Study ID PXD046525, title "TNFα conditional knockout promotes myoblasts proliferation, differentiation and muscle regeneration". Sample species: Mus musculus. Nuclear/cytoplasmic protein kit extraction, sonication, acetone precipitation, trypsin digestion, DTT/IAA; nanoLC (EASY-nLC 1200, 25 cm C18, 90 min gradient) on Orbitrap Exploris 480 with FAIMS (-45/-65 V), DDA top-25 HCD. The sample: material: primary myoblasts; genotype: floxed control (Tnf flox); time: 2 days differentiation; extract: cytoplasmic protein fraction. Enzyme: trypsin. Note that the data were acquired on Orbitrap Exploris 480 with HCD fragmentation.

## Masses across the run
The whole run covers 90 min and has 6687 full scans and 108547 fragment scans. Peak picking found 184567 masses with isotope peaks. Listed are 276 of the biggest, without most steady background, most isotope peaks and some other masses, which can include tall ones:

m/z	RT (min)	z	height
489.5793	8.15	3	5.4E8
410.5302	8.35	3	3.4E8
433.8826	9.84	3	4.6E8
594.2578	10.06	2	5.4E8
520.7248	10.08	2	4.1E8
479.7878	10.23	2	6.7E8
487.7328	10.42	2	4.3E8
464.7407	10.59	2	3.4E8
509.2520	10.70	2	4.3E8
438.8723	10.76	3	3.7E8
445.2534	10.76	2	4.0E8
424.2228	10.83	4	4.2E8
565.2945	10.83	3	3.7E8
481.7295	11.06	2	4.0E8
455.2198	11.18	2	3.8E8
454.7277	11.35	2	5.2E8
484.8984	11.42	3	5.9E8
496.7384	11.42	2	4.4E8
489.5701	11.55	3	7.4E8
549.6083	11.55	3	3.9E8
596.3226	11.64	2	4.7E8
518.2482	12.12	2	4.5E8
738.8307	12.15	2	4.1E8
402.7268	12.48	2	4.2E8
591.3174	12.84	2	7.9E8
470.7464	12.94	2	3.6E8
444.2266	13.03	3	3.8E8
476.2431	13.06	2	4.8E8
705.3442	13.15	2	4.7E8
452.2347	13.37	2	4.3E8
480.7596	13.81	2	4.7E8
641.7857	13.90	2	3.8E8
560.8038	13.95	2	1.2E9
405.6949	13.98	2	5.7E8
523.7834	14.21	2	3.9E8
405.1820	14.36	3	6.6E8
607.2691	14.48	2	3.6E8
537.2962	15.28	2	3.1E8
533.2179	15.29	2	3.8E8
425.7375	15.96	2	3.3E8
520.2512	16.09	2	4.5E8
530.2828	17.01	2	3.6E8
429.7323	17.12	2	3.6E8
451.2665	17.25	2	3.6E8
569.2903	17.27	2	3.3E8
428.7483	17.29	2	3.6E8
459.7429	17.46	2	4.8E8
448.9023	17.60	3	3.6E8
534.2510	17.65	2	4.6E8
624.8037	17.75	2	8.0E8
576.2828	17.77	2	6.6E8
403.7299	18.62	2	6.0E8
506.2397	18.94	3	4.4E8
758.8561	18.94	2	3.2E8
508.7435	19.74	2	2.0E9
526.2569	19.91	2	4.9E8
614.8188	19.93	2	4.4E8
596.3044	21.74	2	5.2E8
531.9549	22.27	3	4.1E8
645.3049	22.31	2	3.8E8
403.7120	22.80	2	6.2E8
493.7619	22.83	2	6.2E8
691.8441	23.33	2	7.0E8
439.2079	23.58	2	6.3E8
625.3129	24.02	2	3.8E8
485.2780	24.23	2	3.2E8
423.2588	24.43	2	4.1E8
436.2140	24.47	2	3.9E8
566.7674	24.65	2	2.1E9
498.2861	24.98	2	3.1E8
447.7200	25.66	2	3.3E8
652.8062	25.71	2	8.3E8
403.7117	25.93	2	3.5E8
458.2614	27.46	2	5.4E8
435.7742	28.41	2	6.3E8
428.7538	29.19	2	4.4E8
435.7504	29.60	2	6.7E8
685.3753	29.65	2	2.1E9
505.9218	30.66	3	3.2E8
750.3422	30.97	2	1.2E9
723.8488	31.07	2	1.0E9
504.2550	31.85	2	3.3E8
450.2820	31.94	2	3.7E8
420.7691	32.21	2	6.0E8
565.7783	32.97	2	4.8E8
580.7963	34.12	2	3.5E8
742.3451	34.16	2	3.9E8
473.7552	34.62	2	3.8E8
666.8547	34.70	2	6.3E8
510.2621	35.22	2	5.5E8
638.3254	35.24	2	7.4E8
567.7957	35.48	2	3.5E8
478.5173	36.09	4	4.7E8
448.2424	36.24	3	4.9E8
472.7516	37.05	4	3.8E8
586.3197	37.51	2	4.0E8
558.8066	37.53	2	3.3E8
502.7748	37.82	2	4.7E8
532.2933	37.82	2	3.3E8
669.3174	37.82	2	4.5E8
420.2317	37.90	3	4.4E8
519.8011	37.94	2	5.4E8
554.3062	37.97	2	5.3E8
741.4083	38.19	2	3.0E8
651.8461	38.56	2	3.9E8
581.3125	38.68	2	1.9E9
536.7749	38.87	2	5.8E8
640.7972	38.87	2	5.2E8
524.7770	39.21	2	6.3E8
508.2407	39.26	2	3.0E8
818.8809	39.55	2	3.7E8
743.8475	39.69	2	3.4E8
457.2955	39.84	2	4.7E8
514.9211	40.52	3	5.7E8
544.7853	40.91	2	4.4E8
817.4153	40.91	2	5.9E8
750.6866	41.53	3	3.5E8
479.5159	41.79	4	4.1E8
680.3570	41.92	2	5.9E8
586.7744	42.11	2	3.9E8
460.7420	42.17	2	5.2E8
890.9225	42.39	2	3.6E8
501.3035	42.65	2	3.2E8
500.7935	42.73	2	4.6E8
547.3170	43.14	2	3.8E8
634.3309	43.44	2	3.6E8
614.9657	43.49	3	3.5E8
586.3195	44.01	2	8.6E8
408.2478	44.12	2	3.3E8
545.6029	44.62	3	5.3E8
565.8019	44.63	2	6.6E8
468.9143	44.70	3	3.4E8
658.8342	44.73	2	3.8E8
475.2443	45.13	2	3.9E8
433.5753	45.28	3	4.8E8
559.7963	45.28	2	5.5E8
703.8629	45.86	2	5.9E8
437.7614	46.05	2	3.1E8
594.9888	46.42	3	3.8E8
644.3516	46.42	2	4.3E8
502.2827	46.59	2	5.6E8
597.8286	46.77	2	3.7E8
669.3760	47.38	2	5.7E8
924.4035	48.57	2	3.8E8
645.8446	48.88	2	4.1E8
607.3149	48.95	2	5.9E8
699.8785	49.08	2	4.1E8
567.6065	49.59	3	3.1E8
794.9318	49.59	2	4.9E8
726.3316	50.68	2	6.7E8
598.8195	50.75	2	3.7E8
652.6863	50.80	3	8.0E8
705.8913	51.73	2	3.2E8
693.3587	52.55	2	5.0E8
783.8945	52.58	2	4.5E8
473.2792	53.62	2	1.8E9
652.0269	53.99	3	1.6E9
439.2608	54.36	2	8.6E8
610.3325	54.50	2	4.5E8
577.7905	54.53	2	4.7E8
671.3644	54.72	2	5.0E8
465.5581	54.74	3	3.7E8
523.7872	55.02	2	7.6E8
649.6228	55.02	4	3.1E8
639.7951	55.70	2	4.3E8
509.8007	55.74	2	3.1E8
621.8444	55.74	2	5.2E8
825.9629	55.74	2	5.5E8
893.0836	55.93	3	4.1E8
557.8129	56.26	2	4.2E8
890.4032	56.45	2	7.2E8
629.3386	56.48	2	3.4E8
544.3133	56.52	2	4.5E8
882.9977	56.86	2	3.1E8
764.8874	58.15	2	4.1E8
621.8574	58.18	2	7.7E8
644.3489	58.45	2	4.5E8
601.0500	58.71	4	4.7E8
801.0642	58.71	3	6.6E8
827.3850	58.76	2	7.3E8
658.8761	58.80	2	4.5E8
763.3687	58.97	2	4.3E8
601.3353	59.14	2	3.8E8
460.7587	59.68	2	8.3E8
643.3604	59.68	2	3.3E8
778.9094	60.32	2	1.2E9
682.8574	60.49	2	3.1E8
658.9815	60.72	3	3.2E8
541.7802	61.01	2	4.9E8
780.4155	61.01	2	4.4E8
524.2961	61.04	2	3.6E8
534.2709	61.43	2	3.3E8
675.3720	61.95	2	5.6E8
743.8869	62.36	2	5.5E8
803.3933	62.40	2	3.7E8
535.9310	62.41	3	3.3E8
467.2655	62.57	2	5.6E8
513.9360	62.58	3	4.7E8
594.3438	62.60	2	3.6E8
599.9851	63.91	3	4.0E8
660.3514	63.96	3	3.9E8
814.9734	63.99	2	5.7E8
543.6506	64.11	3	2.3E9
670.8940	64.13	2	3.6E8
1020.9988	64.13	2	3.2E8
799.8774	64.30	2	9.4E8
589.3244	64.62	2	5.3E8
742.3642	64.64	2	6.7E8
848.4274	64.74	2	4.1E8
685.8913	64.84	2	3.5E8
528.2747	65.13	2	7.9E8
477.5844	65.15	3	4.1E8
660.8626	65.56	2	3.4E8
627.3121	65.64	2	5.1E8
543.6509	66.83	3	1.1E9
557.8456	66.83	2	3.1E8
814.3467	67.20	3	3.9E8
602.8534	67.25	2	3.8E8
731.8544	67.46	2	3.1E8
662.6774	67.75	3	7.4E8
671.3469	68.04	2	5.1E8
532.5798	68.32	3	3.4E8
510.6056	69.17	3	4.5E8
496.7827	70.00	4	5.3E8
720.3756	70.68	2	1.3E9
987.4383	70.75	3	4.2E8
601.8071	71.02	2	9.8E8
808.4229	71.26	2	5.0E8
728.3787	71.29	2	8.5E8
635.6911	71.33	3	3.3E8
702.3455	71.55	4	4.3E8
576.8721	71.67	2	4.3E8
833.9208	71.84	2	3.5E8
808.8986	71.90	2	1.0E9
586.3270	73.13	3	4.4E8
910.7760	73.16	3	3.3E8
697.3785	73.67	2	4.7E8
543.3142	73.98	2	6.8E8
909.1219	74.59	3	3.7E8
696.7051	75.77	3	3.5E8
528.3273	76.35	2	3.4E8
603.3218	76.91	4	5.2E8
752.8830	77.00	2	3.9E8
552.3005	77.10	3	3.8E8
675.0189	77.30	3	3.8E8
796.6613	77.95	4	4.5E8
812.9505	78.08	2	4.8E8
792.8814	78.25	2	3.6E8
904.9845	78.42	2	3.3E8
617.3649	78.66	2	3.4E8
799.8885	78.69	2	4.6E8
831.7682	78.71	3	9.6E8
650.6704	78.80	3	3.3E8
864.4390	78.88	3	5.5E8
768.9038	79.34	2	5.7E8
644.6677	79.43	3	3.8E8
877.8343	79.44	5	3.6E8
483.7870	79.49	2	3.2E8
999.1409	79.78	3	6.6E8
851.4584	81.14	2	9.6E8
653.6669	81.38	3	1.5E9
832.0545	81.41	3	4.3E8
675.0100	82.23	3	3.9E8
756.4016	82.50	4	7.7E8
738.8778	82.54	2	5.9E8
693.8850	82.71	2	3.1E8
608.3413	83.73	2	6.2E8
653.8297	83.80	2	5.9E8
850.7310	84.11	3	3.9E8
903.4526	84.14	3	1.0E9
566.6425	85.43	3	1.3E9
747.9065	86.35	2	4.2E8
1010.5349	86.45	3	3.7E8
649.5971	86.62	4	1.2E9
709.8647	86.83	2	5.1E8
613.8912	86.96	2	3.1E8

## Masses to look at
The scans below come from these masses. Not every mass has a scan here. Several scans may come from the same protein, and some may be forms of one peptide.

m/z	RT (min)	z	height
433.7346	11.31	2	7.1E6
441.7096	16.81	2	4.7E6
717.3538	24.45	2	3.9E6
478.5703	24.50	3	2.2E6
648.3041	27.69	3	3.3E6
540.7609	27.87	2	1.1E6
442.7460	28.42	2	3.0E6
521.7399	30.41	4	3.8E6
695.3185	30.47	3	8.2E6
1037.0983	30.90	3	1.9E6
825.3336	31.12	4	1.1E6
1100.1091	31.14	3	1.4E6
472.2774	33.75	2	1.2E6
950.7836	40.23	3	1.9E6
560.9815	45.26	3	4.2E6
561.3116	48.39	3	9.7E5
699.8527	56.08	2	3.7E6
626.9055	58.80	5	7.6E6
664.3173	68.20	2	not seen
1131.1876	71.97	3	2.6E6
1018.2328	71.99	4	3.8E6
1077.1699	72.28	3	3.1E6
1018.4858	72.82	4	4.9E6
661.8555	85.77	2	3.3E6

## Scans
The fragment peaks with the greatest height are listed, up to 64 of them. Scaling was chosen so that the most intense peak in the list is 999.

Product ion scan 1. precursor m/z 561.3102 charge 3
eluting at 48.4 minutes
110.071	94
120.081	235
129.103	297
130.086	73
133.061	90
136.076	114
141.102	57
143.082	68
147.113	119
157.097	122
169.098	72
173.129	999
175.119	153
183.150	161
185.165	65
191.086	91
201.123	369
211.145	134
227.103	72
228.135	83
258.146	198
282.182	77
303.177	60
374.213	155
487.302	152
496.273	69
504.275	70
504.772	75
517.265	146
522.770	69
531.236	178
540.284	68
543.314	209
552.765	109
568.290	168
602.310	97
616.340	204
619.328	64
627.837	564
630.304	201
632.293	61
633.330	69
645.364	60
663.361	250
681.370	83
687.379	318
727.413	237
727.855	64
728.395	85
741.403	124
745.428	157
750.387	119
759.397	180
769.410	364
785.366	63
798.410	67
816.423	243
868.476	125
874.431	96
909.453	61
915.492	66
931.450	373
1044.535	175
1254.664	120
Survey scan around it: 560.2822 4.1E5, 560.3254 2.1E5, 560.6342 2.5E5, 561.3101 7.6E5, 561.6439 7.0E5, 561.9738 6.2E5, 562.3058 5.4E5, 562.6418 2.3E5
Peak assignments:
  147.11 y1 +K
  517.27 y5
  645.36 y6 +K
  759.40 y7 +N
  874.43 y8 +N[Deamidated]
  931.45 y9 +G
  1044.54 y10 +L
  522.77 y10(2+)
  1254.66 y12 +PL
  627.84 y12(2+)
  663.36 y13(2+) +A
  741.40 y15(2+) +GV
  201.12 b2 +SL
  258.15 b3 +G
  129.10 y1-H2O
  130.09 y1-NH3
  619.33 y12-NH3(2+)
  173.13 a2
  228.14 internal GVA
  282.18 internal APL
What it could be: {"SLGVAPLLGN[Deamidated]NKPDASK": 0.95}

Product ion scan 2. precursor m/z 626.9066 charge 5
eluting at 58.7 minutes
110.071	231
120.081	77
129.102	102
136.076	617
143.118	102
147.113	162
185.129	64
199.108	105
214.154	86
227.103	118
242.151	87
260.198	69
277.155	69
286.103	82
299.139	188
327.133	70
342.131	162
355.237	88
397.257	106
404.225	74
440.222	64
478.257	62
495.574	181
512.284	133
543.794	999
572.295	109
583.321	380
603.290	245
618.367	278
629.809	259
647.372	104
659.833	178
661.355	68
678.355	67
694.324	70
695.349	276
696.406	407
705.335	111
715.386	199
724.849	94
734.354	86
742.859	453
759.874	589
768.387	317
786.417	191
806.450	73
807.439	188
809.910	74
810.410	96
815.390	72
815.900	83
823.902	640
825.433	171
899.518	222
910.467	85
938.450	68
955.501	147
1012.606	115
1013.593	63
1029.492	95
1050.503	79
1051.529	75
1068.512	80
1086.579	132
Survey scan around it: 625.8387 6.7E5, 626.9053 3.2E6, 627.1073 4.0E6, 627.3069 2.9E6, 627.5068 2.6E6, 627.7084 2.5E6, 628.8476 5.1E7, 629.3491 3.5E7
Peak assignments:
  147.11 y1 +K
  260.20 y2 +I
  397.26 y3 +H
  512.28 y4 +D
  583.32 y5 +A
  696.41 y6 +L
  955.50 y8 +MQ
  478.26 y8(2+)
  572.30 y10(2+) +ST
  629.81 y11(2+) +D
  694.32 y12(2+) +E
  742.86 y13(2+) +P
  495.57 y13(3+)
  327.13 b2 +YY
  705.34 b5 +QHL
  1068.51 b8 +YSI
  603.29 b9(2+) +H
  659.83 b10(2+) +L
  440.22 b10(3+)
  695.35 b11(2+) +A
  759.87 b12(2+) +E
  823.90 b13(2+) +Q
  129.10 y1-H2O
  806.45 y7-H2O
  807.44 y7-NH3
  404.23 y7-NH3(2+)
  1050.50 b8-H2O
  815.39 b13-NH3(2+)
  299.14 a2
  185.13 internal LA
  199.11 internal PE-CO
  214.15 internal QL-CO
  227.10 internal PE
  242.15 internal QL
  277.16 internal LY
  342.13 internal PED
  110.07 immonium H
  136.08 immonium Y
What it could be: {"YYQHLYSIHLAEQPEDSTMQLADHIK": 0.99}

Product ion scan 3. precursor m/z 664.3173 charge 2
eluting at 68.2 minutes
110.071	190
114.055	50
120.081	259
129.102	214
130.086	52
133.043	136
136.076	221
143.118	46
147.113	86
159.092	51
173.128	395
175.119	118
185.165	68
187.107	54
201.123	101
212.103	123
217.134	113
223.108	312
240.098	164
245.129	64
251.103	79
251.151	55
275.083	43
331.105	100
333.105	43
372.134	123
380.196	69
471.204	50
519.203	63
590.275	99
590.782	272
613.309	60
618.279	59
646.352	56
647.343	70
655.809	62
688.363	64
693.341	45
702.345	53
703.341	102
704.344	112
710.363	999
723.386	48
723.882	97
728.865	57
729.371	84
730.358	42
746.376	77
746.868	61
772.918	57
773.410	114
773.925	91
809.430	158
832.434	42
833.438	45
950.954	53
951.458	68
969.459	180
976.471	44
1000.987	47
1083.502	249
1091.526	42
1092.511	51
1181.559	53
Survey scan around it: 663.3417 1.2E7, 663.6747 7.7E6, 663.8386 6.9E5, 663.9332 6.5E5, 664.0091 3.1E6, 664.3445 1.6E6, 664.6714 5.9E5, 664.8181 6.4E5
Peak assignments:
  175.12 y1 +R
  613.31 y5
  710.36 y6 +P
  809.43 y7 +V
  969.46 y8 +C[Carbamidomethyl]
  1083.50 y9 +N
  590.78 y10(2+) +P
  245.13 b2 +FP
  519.20 b4 +NC[Carbamidomethyl]
  693.34 y6-NH3
  951.46 y8-H2O
  217.13 a2
  655.81 parent-NH3(2+)
  372.13 internal PNC[Carbamidomethyl]
  471.20 internal PNC[Carbamidomethyl]V
  120.08 immonium F
  133.04 immonium C(cam)
What it could be: {"FPNC[Carbamidomethyl]VPSFGFR": 0.99}

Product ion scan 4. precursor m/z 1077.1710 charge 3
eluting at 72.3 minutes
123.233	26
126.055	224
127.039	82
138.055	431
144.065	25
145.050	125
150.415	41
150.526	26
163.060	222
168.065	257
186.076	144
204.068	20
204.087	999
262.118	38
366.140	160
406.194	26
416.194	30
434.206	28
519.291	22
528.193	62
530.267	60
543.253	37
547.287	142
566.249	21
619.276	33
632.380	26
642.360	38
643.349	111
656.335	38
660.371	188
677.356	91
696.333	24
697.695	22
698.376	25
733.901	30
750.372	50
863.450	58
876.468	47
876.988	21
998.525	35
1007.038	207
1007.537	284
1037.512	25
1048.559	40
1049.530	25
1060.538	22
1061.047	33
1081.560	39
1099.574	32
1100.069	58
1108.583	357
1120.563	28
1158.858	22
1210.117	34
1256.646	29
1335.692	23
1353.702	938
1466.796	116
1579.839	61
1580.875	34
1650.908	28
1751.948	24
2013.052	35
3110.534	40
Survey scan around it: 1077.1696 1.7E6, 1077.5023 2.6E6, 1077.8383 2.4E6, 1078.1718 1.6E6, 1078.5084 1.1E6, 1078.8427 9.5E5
Peak assignments:
  406.19 y4
  543.25 y5 +H
  656.34 y6 +L
  1256.65 y12
  1353.70 y13 +P
  677.36 y13(2+)
  1466.80 y14 +I
  733.90 y14(2+)
  1650.91 y16 +AL
  1751.95 y17 +T
  876.47 y17(2+)
  262.12 b2 +NF
  434.21 b4 +TA
  547.29 b5 +L
  660.37 b6 +I
  1081.56 y10-NH3
  1335.69 y13-H2O
  416.19 b4-H2O
  530.27 b5-NH3
  642.36 b6-H2O
  643.35 b6-NH3
  998.53 b10-H2O
  519.29 a5
  632.38 a6
  138.06 HexNAc fragment oxonium
  144.07 HexNAc fragment oxonium
  168.07 HexNAc-2H2O oxonium
  186.08 HexNAc-H2O oxonium
  204.09 HexNAc oxonium
  366.14 HexHexNAc oxonium
  528.19 Hex2HexNAc oxonium
  1007.04 Y0(2+)
  1108.58 Y1(2+)
  1210.12 Y2(2+)
  2013.05 Y0
  1007.54 Y0(2+) isotope
What it could be: {"N[Glycan:HexNAc2Hex5]FTALIPGTTVEILHGDSK": 0.90}

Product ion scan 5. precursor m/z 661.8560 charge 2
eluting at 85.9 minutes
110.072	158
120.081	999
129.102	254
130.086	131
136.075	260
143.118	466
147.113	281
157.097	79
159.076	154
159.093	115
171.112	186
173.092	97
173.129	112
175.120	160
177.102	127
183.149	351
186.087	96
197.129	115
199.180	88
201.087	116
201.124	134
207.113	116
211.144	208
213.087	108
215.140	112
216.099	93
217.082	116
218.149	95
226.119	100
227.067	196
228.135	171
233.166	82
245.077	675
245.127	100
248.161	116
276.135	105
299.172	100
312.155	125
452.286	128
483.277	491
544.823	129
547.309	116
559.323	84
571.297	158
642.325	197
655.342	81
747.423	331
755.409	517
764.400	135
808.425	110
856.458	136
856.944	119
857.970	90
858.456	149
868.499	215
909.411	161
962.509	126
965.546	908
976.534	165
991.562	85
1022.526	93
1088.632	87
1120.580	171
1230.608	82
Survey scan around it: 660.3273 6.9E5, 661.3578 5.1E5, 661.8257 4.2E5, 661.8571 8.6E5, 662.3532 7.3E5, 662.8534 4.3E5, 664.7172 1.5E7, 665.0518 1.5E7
Peak assignments:
  147.11 y1 +K
  642.33 y5
  755.41 y6 +I
  868.50 y7 +I
  965.55 y8 +P
  483.28 y8(2+)
  245.08 b2 +ED
  129.10 y1-H2O
  130.09 y1-NH3
  227.07 b2-H2O
  217.08 a2
  120.08 immonium F
What it could be: {"EDLPIINSFFK": 0.99}

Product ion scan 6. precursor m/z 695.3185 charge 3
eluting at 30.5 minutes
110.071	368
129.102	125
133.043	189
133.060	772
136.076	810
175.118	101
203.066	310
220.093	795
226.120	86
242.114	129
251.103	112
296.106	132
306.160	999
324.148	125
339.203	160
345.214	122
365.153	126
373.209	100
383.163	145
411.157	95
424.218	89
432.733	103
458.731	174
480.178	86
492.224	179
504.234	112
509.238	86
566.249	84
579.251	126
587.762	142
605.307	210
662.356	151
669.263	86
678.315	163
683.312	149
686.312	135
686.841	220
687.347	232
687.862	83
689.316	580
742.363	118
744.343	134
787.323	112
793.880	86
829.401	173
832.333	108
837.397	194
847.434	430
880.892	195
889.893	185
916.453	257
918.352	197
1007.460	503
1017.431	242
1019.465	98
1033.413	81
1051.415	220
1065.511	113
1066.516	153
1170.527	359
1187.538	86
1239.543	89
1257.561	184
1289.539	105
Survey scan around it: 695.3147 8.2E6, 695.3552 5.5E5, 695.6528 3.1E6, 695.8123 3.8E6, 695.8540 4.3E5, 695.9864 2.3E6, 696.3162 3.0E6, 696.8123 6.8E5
Peak assignments:
  175.12 y1 +R
  306.16 y2 +M
  492.22 y4 +AD
  605.31 y5 +L
  742.36 y6 +H
  829.40 y7 +S
  587.76 y10(2+) +SEE
  1289.54 y11 +D
  744.34 y13(2+) +VV
  793.88 y14(2+) +V
  837.40 y15(2+) +S
  411.16 b4
  889.89 b17(2+)
  480.18 b5-H2O
  579.25 b6-H2O
  678.32 b7-H2O
  880.89 b17-H2O(2+)
  689.32 parent-H2O(3+)
  110.07 immonium H
What it could be: {"ESGHSVVVDSEESHLADMR": 0.99}
Likely co-fragmented peptide: LPQPPEGQC[Carbamidomethyl]YSN, charge 2, m/z 695.31; its peaks: y1 133.06, y2 220.09, b3 339.20, b8 847.43, b9 1007.46, y9 1051.42, b10 1170.53, b11 1257.56

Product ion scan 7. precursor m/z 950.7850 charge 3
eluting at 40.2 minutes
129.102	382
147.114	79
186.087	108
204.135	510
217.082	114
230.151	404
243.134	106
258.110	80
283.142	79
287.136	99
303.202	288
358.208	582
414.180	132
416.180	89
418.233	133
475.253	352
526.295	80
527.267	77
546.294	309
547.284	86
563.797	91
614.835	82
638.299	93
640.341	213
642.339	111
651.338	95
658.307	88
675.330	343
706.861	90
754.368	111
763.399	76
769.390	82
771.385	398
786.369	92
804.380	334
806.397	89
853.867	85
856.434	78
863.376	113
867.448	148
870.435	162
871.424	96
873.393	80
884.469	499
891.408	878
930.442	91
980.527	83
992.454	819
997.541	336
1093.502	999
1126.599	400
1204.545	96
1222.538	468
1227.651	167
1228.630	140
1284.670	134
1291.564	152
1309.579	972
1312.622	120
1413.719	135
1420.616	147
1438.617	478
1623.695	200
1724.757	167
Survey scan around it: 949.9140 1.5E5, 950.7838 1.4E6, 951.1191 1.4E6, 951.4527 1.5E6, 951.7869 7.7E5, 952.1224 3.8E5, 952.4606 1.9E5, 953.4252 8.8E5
Peak assignments:
  147.11 y1 +K
  204.14 y2 +G
  303.20 y3 +V
  418.23 y4 +D
  475.25 y5 +G
  546.29 y6 +A
  675.33 y7 +E
  804.38 y8 +E
  891.41 y9 +S
  992.45 y10 +T
  1093.50 y11 +T
  1222.54 y12 +E
  1309.58 y13 +S
  1438.62 y14 +E
  1623.70 y16 +GQ
  1724.76 y17 +T
  230.15 b2 +TK
  358.21 b3 +Q
  526.30 b5 +PA
  640.34 b6 +N
  771.39 b7 +M
  884.47 b8 +I
  997.54 b9 +L
  1126.60 b10 +E
  563.80 b10(2+)
  1227.65 b11 +T
  1284.67 b12 +G
  706.86 b13(2+) +Q
  129.10 y1-H2O
  658.31 y7-NH3
  786.37 y8-H2O
  873.39 y9-H2O
  1204.55 y12-H2O
  1291.56 y13-H2O
  1420.62 y14-H2O
  853.87 y17-H2O(2+)
  754.37 b7-NH3
  867.45 b8-NH3
  980.53 b9-NH3
  806.40 b15-NH3(2+)
  186.09 internal AN
  217.08 internal ES
  243.13 internal LE
  258.11 internal QE
  283.14 internal PAN
  287.14 internal TGQ
  414.18 internal PANM
  416.18 internal ETGQ
  527.27 internal PANMI
What it could be: {"TKQPANMILETGQESETTSEEAGDVGK": 0.99}

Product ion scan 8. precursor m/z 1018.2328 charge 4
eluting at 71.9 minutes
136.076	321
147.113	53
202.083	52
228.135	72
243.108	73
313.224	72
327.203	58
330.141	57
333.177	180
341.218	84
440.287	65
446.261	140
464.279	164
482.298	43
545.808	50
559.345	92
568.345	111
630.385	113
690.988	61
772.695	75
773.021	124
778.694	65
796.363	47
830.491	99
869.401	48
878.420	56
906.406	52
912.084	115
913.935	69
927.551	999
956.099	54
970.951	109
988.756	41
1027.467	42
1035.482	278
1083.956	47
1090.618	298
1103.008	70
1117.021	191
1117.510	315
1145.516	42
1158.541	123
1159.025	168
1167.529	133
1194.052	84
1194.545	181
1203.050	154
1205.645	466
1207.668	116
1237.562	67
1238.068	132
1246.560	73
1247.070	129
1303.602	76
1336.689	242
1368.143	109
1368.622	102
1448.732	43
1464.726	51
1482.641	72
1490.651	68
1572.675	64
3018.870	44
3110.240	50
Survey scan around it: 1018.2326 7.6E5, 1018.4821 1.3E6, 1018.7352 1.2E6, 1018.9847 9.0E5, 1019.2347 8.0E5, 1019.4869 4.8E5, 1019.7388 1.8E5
Peak assignments:
  147.11 y1 +K
  333.18 y3 +GE
  446.26 y4 +L
  559.35 y5 +L
  630.39 y6 +A
  830.49 y8 +SL
  927.55 y9 +P
  464.28 y9(2+)
  1090.62 y10 +Y
  545.81 y10(2+)
  1205.65 y11 +D
  1336.69 y12 +M
  1464.73 y13 +Q
  228.14 b3 +LGG
  341.22 b4 +L
  440.29 b5 +V
  568.35 b6 +Q
  878.42 b16(2+)
  913.94 b17(2+) +A
  970.95 b18(2+) +N
  1035.48 b19(2+) +E
  1117.02 b20(2+) +Y
  1167.53 b21(2+) +T
  778.69 b21(3+)
  1203.05 b22(2+) +A
  1246.56 b23(2+) +S
  1303.60 b24(2+) +N
  869.40 b24(3+)
  912.08 b25(3+) +Q
  1490.65 b27(2+) +MD
  1158.54 b21-H2O(2+)
  1159.03 b21-NH3(2+)
  1194.05 b22-H2O(2+)
  1194.55 b22-NH3(2+)
  1237.56 b23-H2O(2+)
  1238.07 b23-NH3(2+)
  313.22 a4
  202.08 internal SN
  243.11 internal NQ
  327.20 internal GGLV
  330.14 internal SNQ
  482.30 internal PSLAL
  136.08 immonium Y
  1247.07 b23(2+) isotope
What it could be: {"LGGLVQPHDGQC[Carbamidomethyl]HLNEANEYTASNQMDYPSLALLGEK": 0.99}

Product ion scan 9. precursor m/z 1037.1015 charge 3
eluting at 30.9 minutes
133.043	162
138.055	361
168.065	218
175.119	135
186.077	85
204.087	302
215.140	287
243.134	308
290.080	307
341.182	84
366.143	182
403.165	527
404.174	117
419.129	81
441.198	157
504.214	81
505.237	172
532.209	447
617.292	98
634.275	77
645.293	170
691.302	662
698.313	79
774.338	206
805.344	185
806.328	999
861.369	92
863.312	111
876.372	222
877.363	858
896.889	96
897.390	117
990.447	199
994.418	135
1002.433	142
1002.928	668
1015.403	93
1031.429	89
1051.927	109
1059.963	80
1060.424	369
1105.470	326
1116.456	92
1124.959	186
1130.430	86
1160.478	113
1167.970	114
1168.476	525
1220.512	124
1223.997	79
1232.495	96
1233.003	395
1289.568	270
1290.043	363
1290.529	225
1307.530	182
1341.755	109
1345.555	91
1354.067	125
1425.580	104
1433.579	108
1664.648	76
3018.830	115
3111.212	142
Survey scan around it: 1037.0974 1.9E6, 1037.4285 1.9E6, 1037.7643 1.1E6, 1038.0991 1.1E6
Peak assignments:
  175.12 y1 +R
  505.24 y5
  634.28 y6 +E
  691.30 y7 +G
  806.33 y8 +N[Deamidated]
  877.36 y9 +A
  990.45 y10 +L
  1105.47 y11 +D
  1220.51 y12 +D
  1307.53 y13 +S
  1664.65 y17
  896.89 y18(2+) +K
  1002.93 y20(2+) +PD
  1124.96 y22(2+) +ED
  1168.48 y23(2+) +S
  1233.00 y24(2+) +E
  1354.07 y26(2+) +EL
  243.13 b2 +LE
  403.17 b3 +C[Carbamidomethyl]
  532.21 b4 +E
  645.29 b5 +L
  774.34 b6 +E
  861.37 b7 +S
  1060.42 b19(2+)
  1290.53 y13-NH3
  994.42 y20-NH3(2+)
  1051.93 y21-NH3(2+)
  1116.46 y22-NH3(2+)
  1224.00 y24-H2O(2+)
  1345.56 y26-NH3(2+)
  1425.58 y27-NH3(2+)
  215.14 a2
  504.21 a4
  1031.43 parent-NH3(3+)
  290.08 internal EC[Carbamidomethyl]
  341.18 internal PDK
  133.04 immonium C(cam)
  897.39 y18(2+) isotope
What it could be: {"LEC[Carbamidomethyl]ELESEDPDKGGNESDDLAN[Deamidated]GETGGDR": 0.90}

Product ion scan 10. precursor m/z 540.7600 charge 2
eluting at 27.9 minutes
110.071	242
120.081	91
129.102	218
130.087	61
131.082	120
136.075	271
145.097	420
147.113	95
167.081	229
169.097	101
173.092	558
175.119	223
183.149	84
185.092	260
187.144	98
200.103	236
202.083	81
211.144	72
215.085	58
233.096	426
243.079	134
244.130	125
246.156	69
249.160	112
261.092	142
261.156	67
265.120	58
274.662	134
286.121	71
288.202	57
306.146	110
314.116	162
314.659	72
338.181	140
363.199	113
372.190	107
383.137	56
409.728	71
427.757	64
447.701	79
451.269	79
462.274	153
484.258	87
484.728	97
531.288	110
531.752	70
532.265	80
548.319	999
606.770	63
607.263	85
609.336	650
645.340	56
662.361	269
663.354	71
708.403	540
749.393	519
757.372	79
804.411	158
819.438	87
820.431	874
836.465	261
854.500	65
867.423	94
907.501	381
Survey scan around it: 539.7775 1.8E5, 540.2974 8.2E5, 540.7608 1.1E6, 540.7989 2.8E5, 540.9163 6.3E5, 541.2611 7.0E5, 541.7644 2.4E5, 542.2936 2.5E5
Peak assignments:
  175.12 y1 +R
  338.18 y2 +Y
  451.27 y3 +L
  548.32 y4 +P
  274.66 y4(2+)
  662.36 y5 +N
  749.39 y6 +S
  820.43 y7 +A
  261.09 b2 +EM
  531.29 y4-NH3
  645.34 y5-NH3
  243.08 b2-H2O
  314.12 b3-H2O
  233.10 a2
  531.75 parent-H2O(2+)
  136.08 immonium Y
What it could be: {"EMASNPLYR": 0.99}

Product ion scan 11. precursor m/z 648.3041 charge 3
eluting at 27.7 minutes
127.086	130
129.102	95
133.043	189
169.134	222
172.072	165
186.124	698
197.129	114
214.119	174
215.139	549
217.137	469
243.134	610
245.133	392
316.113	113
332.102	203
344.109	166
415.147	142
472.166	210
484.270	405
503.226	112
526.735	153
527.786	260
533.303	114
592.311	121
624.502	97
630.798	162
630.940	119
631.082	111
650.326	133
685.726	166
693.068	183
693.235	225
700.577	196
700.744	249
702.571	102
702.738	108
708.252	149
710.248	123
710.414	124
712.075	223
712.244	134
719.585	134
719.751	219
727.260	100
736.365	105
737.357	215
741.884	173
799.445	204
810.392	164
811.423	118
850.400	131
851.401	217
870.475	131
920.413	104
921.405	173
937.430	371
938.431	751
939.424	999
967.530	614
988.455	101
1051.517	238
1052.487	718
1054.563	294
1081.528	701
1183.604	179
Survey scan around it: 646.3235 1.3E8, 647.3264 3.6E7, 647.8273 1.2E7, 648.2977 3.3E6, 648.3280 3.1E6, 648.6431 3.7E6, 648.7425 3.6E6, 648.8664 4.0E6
Peak assignments:
  799.45 y7
  870.48 y8 +A
  967.53 y9 +P
  484.27 y9(2+)
  1054.56 y10 +S
  527.79 y10(2+)
  1183.60 y11 +E
  592.31 y11(2+)
  741.88 y14(2+) +GEI
  172.07 b2 +NG
  332.10 b3 +C[Carbamidomethyl]
  133.04 immonium C(cam)
What it could be: {"NGC[Carbamidomethyl]EGEIESPASSTHVLR": 0.90}

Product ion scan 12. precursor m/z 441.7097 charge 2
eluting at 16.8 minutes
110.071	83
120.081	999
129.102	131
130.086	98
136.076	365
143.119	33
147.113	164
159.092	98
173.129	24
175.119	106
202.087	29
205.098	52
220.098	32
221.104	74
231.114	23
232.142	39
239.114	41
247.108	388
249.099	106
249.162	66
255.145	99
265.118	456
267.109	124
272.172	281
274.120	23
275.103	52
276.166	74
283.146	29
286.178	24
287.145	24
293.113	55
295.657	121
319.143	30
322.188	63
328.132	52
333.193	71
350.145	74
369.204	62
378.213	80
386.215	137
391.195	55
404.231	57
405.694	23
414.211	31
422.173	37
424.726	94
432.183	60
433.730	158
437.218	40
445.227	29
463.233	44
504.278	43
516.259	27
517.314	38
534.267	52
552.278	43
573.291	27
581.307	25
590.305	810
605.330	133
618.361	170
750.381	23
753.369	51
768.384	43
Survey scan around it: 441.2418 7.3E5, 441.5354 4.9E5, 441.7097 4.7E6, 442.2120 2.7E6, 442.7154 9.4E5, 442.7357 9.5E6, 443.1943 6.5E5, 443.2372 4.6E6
Peak assignments:
  175.12 y1 +R
  272.17 y2 +P
  386.22 y3 +N
  590.31 y5 +FG
  295.66 y5(2+)
  753.37 y6 +Y
  293.11 b2 +EY
  255.15 y2-NH3
  287.15 y5-NH3(2+)
  275.10 b2-H2O
  422.17 b3-H2O
  265.12 a2
  205.10 internal FG
  319.14 internal FGN
  120.08 immonium F
  136.08 immonium Y
What it could be: {"EYFGNPR": 0.95}

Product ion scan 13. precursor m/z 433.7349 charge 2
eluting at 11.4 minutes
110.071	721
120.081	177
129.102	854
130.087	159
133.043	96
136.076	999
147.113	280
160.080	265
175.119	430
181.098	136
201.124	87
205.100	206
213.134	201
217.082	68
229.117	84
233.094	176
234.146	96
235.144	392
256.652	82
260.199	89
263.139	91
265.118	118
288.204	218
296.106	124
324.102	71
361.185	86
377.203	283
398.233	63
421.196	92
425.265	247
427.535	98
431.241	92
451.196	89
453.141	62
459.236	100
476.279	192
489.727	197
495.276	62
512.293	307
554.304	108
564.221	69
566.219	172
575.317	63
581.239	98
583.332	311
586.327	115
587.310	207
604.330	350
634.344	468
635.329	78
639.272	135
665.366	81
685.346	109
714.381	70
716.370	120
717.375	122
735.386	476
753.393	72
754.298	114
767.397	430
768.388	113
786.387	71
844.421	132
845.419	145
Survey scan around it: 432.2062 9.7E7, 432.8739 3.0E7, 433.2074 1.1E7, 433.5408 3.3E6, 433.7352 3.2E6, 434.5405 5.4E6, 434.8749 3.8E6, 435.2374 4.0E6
Peak assignments:
  147.11 y1 +K
  377.20 y3 +TE
  604.33 y5 +QV
  767.40 y6 +Y
  263.14 b2 +VY
  129.10 y1-H2O
  130.09 y1-NH3
  587.31 y5-NH3
  235.14 a2
  136.08 immonium Y
What it could be: {"VYQVTEK": 0.99}
Likely co-fragmented peptide: KC[Carbamidomethyl]YEMASHLR, charge 3, m/z 432.21; its peaks: y1 175.12, y2 288.20, y3 425.27, y4 512.29, b4 581.24, y5 583.33

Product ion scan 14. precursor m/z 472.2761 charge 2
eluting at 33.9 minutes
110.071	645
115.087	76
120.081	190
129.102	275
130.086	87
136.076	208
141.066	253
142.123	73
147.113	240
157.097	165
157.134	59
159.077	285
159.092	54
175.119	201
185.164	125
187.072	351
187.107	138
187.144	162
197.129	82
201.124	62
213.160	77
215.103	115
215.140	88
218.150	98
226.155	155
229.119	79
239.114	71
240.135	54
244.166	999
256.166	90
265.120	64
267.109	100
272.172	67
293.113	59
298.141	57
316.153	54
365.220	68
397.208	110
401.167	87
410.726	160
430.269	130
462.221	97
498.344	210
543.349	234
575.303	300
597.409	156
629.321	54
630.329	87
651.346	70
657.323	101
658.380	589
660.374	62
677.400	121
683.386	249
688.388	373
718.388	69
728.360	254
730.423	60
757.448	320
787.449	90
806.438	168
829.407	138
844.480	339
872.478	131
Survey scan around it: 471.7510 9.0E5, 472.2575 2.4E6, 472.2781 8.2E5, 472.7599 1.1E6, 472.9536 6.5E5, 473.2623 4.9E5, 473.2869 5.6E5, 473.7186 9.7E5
Peak assignments:
  147.11 y1 +K
  218.15 y2 +A
  462.22 y4 +DE
  575.30 y5 +L
  688.39 y6 +I
  787.45 y7 +V
  844.48 y8 +G
  157.10 b2 +VG
  256.17 b3 +V
  130.09 y1-NH3
  201.12 y2-NH3
  129.10 a2
What it could be: {"VGVILDEAK": 0.99}

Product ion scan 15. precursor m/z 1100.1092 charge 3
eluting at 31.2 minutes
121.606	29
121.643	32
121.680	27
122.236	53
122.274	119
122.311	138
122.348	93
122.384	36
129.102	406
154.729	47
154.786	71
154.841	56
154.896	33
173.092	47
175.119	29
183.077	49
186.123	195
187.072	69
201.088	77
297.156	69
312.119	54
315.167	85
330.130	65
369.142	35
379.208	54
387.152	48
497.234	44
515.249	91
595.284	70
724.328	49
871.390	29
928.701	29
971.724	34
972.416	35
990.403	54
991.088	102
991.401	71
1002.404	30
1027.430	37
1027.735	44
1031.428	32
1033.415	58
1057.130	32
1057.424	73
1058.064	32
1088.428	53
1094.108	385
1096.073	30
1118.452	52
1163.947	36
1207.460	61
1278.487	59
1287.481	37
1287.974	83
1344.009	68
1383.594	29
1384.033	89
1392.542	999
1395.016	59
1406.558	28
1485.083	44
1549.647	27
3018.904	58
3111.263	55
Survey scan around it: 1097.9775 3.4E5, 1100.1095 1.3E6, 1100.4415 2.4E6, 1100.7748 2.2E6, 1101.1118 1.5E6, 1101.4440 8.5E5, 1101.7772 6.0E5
Peak assignments:
  175.12 y1 +R
  379.21 y3 +FG
  595.28 y5 +SE
  724.33 y6 +E
  871.39 y7 +F
  1031.43 y8 +C[Carbamidomethyl]
  1118.45 y9 +S
  1278.49 y10 +C[Carbamidomethyl]
  1406.56 y11 +Q
  1163.95 y19(2+)
  1207.46 y20(2+) +S
  1287.48 y21(2+) +C[Carbamidomethyl]
  1344.01 y22(2+) +L
  1392.54 y23(2+) +P
  1485.08 y25(2+) +GK
  990.40 y25(3+)
  1549.65 y26(2+) +E
  1033.42 y26(3+)
  201.09 b2 +EA
  330.13 b3 +E
  387.15 b4 +G
  515.25 b5 +K
  1287.97 b22(2+)
  1384.03 y23-NH3(2+)
  183.08 b2-H2O
  312.12 b3-H2O
  369.14 b4-H2O
  497.23 b5-H2O
  1002.40 b18-NH3(2+)
  173.09 a2
  1094.11 parent-H2O(3+)
  186.12 internal GK
  187.07 internal EG
  297.16 internal EGK-H2O
  315.17 internal EGK
What it could be: {"EAEGKPLC[Carbamidomethyl]SGRGEC[Carbamidomethyl]SC[Carbamidomethyl]NQC[Carbamidomethyl]SC[Carbamidomethyl]FESEFGR": 0.99}

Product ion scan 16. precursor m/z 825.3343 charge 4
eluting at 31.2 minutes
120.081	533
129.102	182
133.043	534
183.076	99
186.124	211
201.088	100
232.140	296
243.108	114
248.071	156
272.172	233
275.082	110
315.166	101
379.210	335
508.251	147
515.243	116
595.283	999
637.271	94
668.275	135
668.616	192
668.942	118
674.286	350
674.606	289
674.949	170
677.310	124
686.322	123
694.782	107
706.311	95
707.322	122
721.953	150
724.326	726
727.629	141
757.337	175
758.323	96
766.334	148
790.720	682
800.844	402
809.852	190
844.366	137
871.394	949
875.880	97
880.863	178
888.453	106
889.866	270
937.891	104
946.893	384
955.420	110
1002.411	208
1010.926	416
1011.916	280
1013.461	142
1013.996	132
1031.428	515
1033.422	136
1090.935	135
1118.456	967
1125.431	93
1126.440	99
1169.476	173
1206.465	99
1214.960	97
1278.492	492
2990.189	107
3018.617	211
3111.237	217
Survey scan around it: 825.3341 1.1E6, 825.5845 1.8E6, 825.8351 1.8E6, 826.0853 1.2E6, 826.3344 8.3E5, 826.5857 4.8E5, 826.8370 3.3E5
Same neutral mass as scan 15, at another charge and at about the same time. The peaks in common include that scan's y3, y5, y6, y7, y8, y9, y10 and y26(3+).
Peak assignments:
  232.14 y2 +GR
  379.21 y3 +F
  508.25 y4 +E
  595.28 y5 +S
  724.33 y6 +E
  871.39 y7 +F
  1031.43 y8 +C[Carbamidomethyl]
  1118.46 y9 +S
  1278.49 y10 +C[Carbamidomethyl]
  1033.42 y26(3+)
  201.09 b2 +EA
  515.24 b5 +EGK
  686.32 b13(2+)
  766.33 b14(2+) +C[Carbamidomethyl]
  809.85 b15(2+) +S
  889.87 b16(2+) +C[Carbamidomethyl]
  946.89 b17(2+) +N
  1010.93 b18(2+) +Q
  674.29 b18(3+)
  1090.94 b19(2+) +C[Carbamidomethyl]
  727.63 b19(3+)
  706.31 y6-H2O
  694.78 y11-H2O(2+)
  1126.44 y18-H2O(2+)
  183.08 b2-H2O
  955.42 b9-NH3
  677.31 b13-H2O(2+)
  757.34 b14-H2O(2+)
  800.84 b15-H2O(2+)
  880.86 b16-H2O(2+)
  937.89 b17-H2O(2+)
  1002.41 b18-NH3(2+)
  1125.43 b20-H2O(2+)
  186.12 internal GK
  243.11 internal NQ
  248.07 internal C[Carbamidomethyl]S
  275.08 internal C[Carbamidomethyl]N
  315.17 internal EGK
  120.08 immonium F
  133.04 immonium C(cam)
What it could be: {"EAEGKPLC[Carbamidomethyl]SGRGEC[Carbamidomethyl]SC[Carbamidomethyl]NQC[Carbamidomethyl]SC[Carbamidomethyl]FESEFGR": 0.99}

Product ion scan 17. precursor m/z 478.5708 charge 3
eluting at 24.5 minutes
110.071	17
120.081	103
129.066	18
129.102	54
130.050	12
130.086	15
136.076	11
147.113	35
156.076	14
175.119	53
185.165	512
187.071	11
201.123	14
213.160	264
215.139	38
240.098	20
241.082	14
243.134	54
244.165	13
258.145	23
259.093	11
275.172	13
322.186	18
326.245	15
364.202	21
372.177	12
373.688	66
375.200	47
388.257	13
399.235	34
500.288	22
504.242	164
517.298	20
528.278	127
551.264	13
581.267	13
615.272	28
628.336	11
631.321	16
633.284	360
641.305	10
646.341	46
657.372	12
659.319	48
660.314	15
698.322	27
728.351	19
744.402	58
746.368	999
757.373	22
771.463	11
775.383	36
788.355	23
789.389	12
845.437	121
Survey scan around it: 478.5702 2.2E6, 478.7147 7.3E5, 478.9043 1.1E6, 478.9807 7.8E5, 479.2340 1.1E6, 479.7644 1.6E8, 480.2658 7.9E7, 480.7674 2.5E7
Peak assignments:
  147.11 y1 +K
  275.17 y2 +Q
  388.26 y3 +L
  517.30 y4 +E
  646.34 y5 +E
  775.38 y6 +E
  399.24 b3 +RIE
  528.28 b4 +E
  659.32 b5 +M
  788.36 b6 +E
  129.10 y1-H2O
  130.09 y1-NH3
  258.15 y2-NH3
  628.34 y5-H2O
  757.37 y6-H2O
  641.31 b5-H2O
  631.32 a5
What it could be: {"RIEEMEEELQK": 0.90}

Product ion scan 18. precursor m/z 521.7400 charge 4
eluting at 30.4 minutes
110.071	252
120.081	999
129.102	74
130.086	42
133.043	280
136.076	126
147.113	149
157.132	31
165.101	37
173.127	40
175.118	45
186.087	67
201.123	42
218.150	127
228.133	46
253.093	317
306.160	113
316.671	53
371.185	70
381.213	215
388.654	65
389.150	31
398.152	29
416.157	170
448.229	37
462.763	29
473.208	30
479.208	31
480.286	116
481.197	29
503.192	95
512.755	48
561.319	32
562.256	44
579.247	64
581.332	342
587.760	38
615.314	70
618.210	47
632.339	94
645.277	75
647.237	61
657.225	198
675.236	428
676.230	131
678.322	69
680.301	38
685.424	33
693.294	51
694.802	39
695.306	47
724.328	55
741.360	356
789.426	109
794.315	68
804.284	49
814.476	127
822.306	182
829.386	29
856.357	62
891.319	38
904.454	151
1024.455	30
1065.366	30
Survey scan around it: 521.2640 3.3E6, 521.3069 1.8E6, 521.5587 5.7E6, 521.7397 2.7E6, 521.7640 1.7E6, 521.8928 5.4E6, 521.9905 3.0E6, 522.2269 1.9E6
Same neutral mass as scan 6, in a different charge state and at about the same time. Recurring here: scan 6's y1, y2, y7 and y10(2+).
Peak assignments:
  175.12 y1 +R
  306.16 y2 +M
  829.39 y7
  587.76 y10(2+) +SEE
  645.28 y11(2+) +D
  694.80 y12(2+) +V
  579.25 b6-H2O
  678.32 b7-H2O
  110.07 immonium H
  695.31 y12(2+) isotope
What it could be: {"ESGHSVVVDSEESHLADMR": 0.90}
Likely co-fragmented peptide: HDLDLIC[Carbamidomethyl]R, charge 2, m/z 521.26; its peaks: b2 253.09, y3 448.23, y4 561.32, y6 789.43, y7 904.45

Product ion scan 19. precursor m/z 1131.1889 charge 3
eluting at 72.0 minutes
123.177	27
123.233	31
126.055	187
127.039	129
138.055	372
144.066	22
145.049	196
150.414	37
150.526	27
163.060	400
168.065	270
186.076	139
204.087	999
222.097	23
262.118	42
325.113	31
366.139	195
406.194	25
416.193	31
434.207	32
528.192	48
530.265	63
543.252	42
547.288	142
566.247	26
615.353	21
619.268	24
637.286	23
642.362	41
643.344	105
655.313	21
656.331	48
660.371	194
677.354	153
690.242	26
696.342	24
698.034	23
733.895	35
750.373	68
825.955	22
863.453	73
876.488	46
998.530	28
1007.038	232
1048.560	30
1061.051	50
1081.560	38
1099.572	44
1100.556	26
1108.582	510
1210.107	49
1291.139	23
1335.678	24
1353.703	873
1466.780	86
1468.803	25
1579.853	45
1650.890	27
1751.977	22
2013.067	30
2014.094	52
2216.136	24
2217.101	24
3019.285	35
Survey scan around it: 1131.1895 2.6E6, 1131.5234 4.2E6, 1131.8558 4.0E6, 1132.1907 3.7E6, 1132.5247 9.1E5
Peak assignments:
  406.19 y4
  543.25 y5 +H
  656.33 y6 +L
  1353.70 y13
  677.35 y13(2+)
  1466.78 y14 +I
  733.90 y14(2+)
  1579.85 y15 +L
  1650.89 y16 +A
  825.96 y16(2+)
  876.49 y17(2+) +T
  262.12 b2 +NF
  434.21 b4 +TA
  547.29 b5 +L
  660.37 b6 +I
  1081.56 y10-NH3
  1335.68 y13-H2O
  416.19 b4-H2O
  530.27 b5-NH3
  642.36 b6-H2O
  643.34 b6-NH3
  998.53 b10-H2O
  138.06 HexNAc fragment oxonium
  144.07 HexNAc fragment oxonium
  168.07 HexNAc-2H2O oxonium
  186.08 HexNAc-H2O oxonium
  204.09 HexNAc oxonium
  366.14 HexHexNAc oxonium
  528.19 Hex2HexNAc oxonium
  1007.04 Y0(2+)
  1108.58 Y1(2+)
  1210.11 Y2(2+)
  1291.14 Y3(2+)
  2013.07 Y0
  2216.14 Y1
What it could be: {"N[Glycan:HexNAc2Hex6]FTALIPGTTVEILHGDSK": 0.90}

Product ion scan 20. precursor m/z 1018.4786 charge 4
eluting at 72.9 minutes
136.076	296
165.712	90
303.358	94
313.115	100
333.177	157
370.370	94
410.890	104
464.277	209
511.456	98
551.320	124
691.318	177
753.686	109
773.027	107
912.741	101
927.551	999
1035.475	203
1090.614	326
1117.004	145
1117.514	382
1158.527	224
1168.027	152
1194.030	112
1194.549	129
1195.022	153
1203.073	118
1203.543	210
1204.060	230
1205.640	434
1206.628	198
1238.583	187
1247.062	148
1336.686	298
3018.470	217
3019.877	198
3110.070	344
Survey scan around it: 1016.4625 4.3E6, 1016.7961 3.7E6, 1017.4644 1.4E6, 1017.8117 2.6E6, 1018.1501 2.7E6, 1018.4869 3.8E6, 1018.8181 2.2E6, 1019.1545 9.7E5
Peak assignments:
  333.18 y3 +GEK
  927.55 y9
  464.28 y9(2+)
  1090.61 y10 +Y
  1205.64 y11 +D
  1336.69 y12 +M
  1158.53 y21(2+)
  1117.51 b20(2+)
  1168.03 b21(2+) +T
  1203.54 b22(2+) +A
  1247.06 b23(2+) +S
  551.32 b6-NH3
  691.32 b13-H2O(2+)
  1194.55 b22-H2O(2+)
  1195.02 b22-NH3(2+)
  136.08 immonium Y
What it could be: {"LGGLVQPHDGQC[Carbamidomethyl]HLNEAN[Deamidated]EYTASNQMDYPSLALLGEK": 0.25, "LGGLVQPHDGQC[Carbamidomethyl]HLN[Deamidated]EANEYTASNQMDYPSLALLGEK": 0.20, "LGGLVQPHDGQC[Carbamidomethyl]HLNEANEYTASN[Deamidated]QMDYPSLALLGEK": 0.05, "other": 0.50}

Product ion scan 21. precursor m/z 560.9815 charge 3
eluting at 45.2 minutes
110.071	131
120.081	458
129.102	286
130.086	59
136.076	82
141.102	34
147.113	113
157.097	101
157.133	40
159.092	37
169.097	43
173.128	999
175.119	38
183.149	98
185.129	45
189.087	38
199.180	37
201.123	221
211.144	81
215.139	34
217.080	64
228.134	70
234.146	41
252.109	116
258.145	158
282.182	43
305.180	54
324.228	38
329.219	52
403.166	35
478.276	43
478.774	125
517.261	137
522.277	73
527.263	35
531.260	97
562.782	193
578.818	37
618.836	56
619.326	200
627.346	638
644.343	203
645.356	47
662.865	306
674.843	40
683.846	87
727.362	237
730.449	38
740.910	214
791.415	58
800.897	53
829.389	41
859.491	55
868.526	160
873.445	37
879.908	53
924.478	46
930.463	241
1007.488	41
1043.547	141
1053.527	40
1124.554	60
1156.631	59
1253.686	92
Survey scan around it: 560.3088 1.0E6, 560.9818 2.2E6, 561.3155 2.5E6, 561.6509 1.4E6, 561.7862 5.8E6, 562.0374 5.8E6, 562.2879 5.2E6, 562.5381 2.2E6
Compared with scan 1, the neutral mass is about 0.99 Da lighter. Shared peaks include scan 1's b2, b3, y1, y5 and y6. Moved by the same mass, divided by the ion's charge: scan 1's y8 to 873.45, y9 to 930.46, y10 to 1043.55, y10(2+) to 522.28, y12 to 1253.69.
Peak assignments:
  147.11 y1 +K
  234.15 y2 +S
  305.18 y3 +A
  517.26 y5 +PD
  645.36 y6 +K
  873.45 y8 +NN
  930.46 y9 +G
  1043.55 y10 +L
  522.28 y10(2+)
  1156.63 y11 +L
  578.82 y11(2+)
  1253.69 y12 +P
  627.35 y12(2+)
  662.87 y13(2+) +A
  740.91 y15(2+) +GV
  201.12 b2 +SL
  258.15 b3 +G
  129.10 y1-H2O
  130.09 y1-NH3
  618.84 y12-NH3(2+)
  173.13 a2
  141.10 internal AP-CO
  157.10 internal GV
  169.10 internal AP
  183.15 internal PL-CO
  211.14 internal PL
  228.13 internal GVA
  282.18 internal APL
  324.23 internal PLL
What it could be: {"SLGVAPLLGNNKPDASK": 0.99}

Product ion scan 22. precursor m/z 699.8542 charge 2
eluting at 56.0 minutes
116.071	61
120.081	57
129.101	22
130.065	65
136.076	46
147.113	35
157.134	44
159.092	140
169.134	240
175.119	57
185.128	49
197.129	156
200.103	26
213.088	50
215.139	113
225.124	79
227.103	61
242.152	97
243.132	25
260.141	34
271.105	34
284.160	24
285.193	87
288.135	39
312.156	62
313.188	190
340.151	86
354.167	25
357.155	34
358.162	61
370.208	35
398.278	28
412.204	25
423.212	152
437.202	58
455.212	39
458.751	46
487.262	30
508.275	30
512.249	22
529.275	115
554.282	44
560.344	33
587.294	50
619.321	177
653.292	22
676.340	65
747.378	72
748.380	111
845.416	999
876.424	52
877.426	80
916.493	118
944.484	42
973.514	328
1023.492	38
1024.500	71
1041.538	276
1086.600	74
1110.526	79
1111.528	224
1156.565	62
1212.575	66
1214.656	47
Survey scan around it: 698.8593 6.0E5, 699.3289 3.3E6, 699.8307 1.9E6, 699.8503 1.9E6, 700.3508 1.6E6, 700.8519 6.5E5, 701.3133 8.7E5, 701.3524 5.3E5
Peak assignments:
  175.12 y1 +R
  619.32 y5
  845.42 y7 +PE
  423.21 y7(2+)
  944.48 y8 +V
  1041.54 y9 +P
  1156.57 y10 +D
  243.13 b2 +EL
  358.16 b3 +D
  455.21 b4 +P
  554.28 b5 +V
  877.43 b8 +PEP
  225.12 b2-H2O
  340.15 b3-H2O
  437.20 b4-H2O
  215.14 a2
  169.13 internal PV-CO
  197.13 internal PV
  213.09 internal DP
  227.10 internal PE
  312.16 internal DPV
  120.08 immonium F
What it could be: {"ELDPVPEPEAFR": 0.90}
Likely co-fragmented peptide: IAGAIGPC[Carbamidomethyl]VSLNVK, charge 2, m/z 699.89; its peaks: y1 147.11, b2 185.13, b3 242.15, b4 313.19, y5 560.34, y8 916.49, y9 973.51, y10 1086.60, y12 1214.66

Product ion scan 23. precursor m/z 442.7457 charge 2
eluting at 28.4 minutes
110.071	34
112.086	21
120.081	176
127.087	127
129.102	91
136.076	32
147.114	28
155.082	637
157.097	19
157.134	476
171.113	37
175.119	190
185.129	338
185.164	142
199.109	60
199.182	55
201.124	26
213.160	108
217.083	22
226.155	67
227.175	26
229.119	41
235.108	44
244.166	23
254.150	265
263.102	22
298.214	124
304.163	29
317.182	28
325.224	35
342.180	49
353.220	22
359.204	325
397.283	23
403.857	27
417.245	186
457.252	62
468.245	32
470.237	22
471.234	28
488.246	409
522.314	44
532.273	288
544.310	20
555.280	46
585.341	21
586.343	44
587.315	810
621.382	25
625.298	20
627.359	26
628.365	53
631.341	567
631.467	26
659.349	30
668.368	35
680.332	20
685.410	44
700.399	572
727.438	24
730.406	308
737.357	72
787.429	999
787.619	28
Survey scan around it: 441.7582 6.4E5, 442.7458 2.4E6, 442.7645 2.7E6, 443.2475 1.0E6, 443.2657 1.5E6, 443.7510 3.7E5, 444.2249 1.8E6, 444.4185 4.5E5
Peak assignments:
  175.12 y1 +R
  304.16 y2 +E
  417.25 y3 +L
  532.27 y4 +D
  631.34 y5 +V
  730.41 y6 +V
  787.43 y7 +G
  155.08 b2 +PG
  254.15 b3 +V
  353.22 b4 +V
  468.25 b5 +D
  127.09 a2
  226.16 a3
  325.22 a4
  129.10 internal GV-CO
  157.10 internal GV
  201.12 internal DL-CO
  229.12 internal DL
  112.09 immonium R-NH3
What it could be: {"PGVVDLER": 0.99}

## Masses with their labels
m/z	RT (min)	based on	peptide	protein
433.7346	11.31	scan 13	VYQVTEK	Mia3
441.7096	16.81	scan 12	EYFGNPR	Itgb5
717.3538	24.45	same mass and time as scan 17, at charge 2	RIEEMEEELQK	Mia3
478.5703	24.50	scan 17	RIEEMEEELQK	Mia3
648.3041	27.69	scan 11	NGC[Carbamidomethyl]EGEIESPASSTHVLR	Itgb5
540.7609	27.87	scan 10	EMASNPLYR	Itgb5
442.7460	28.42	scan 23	PGVVDLER	Mia3
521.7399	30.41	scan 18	ESGHSVVVDSEESHLADMR	Mia3
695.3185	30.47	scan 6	ESGHSVVVDSEESHLADMR	Mia3
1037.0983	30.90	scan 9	LEC[Carbamidomethyl]ELESEDPDKGGNESDDLAN[Deamidated]GETGGDR	Mia3
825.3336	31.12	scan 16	EAEGKPLC[Carbamidomethyl]SGRGEC[Carbamidomethyl]SC[Carbamidomethyl]NQC[Carbamidomethyl]SC[Carbamidomethyl]FESEFGR	Itgb5
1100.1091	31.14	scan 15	EAEGKPLC[Carbamidomethyl]SGRGEC[Carbamidomethyl]SC[Carbamidomethyl]NQC[Carbamidomethyl]SC[Carbamidomethyl]FESEFGR	Itgb5
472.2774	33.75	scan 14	VGVILDEAK	Dctn1
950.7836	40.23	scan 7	TKQPANMILETGQESETTSEEAGDVGK	Mia3
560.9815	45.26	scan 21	SLGVAPLLGNNKPDASK	Mia3
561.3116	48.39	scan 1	SLGVAPLLGN[Deamidated]NKPDASK	Mia3
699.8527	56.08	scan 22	ELDPVPEPEAFR	Mia3
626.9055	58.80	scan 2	YYQHLYSIHLAEQPEDSTMQLADHIK	Dctn1
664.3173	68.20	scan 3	FPNC[Carbamidomethyl]VPSFGFR	Itgb5
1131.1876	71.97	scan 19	N[Glycan:HexNAc2Hex6]FTALIPGTTVEILHGDSK	Itgb5
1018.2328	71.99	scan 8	LGGLVQPHDGQC[Carbamidomethyl]HLNEANEYTASNQMDYPSLALLGEK	Itgb5
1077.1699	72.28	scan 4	N[Glycan:HexNAc2Hex5]FTALIPGTTVEILHGDSK	Itgb5
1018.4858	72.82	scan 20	LGGLVQPHDGQC[Carbamidomethyl]HLNEAN[Deamidated]EYTASNQMDYPSLALLGEK (only a guess)	Itgb5, if the peptide is right
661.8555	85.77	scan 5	EDLPIINSFFK	Mia3

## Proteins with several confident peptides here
- Scans 1, 5, 6, 7, 9, 13, 17, 18, 21, 22 and 23: 9 peptides of Transport and Golgi organization protein 1 homolog (Mia3, Q8BI84). These scans cover residues 175-186, 387-394, 559-575, 754-799, 901-911, 1235-1241, 1442-1470 and 1599-1609 of its 1930 residues.
- Scans 2 and 14: 2 peptides of Dynactin subunit 1 (Dctn1, O08788). These scans cover residues 58-66 and 726-751 of its 1281 residues.
- Scans 3, 4, 8, 10, 11, 12, 15, 16 and 19: 7 peptides of Integrin beta-5 (Itgb5, O70309). These scans cover residues 52-58, 73-90, 208-218, 289-325, 347-365, 515-542 and 767-775 of its 798 residues. Scan 20 may belong here too.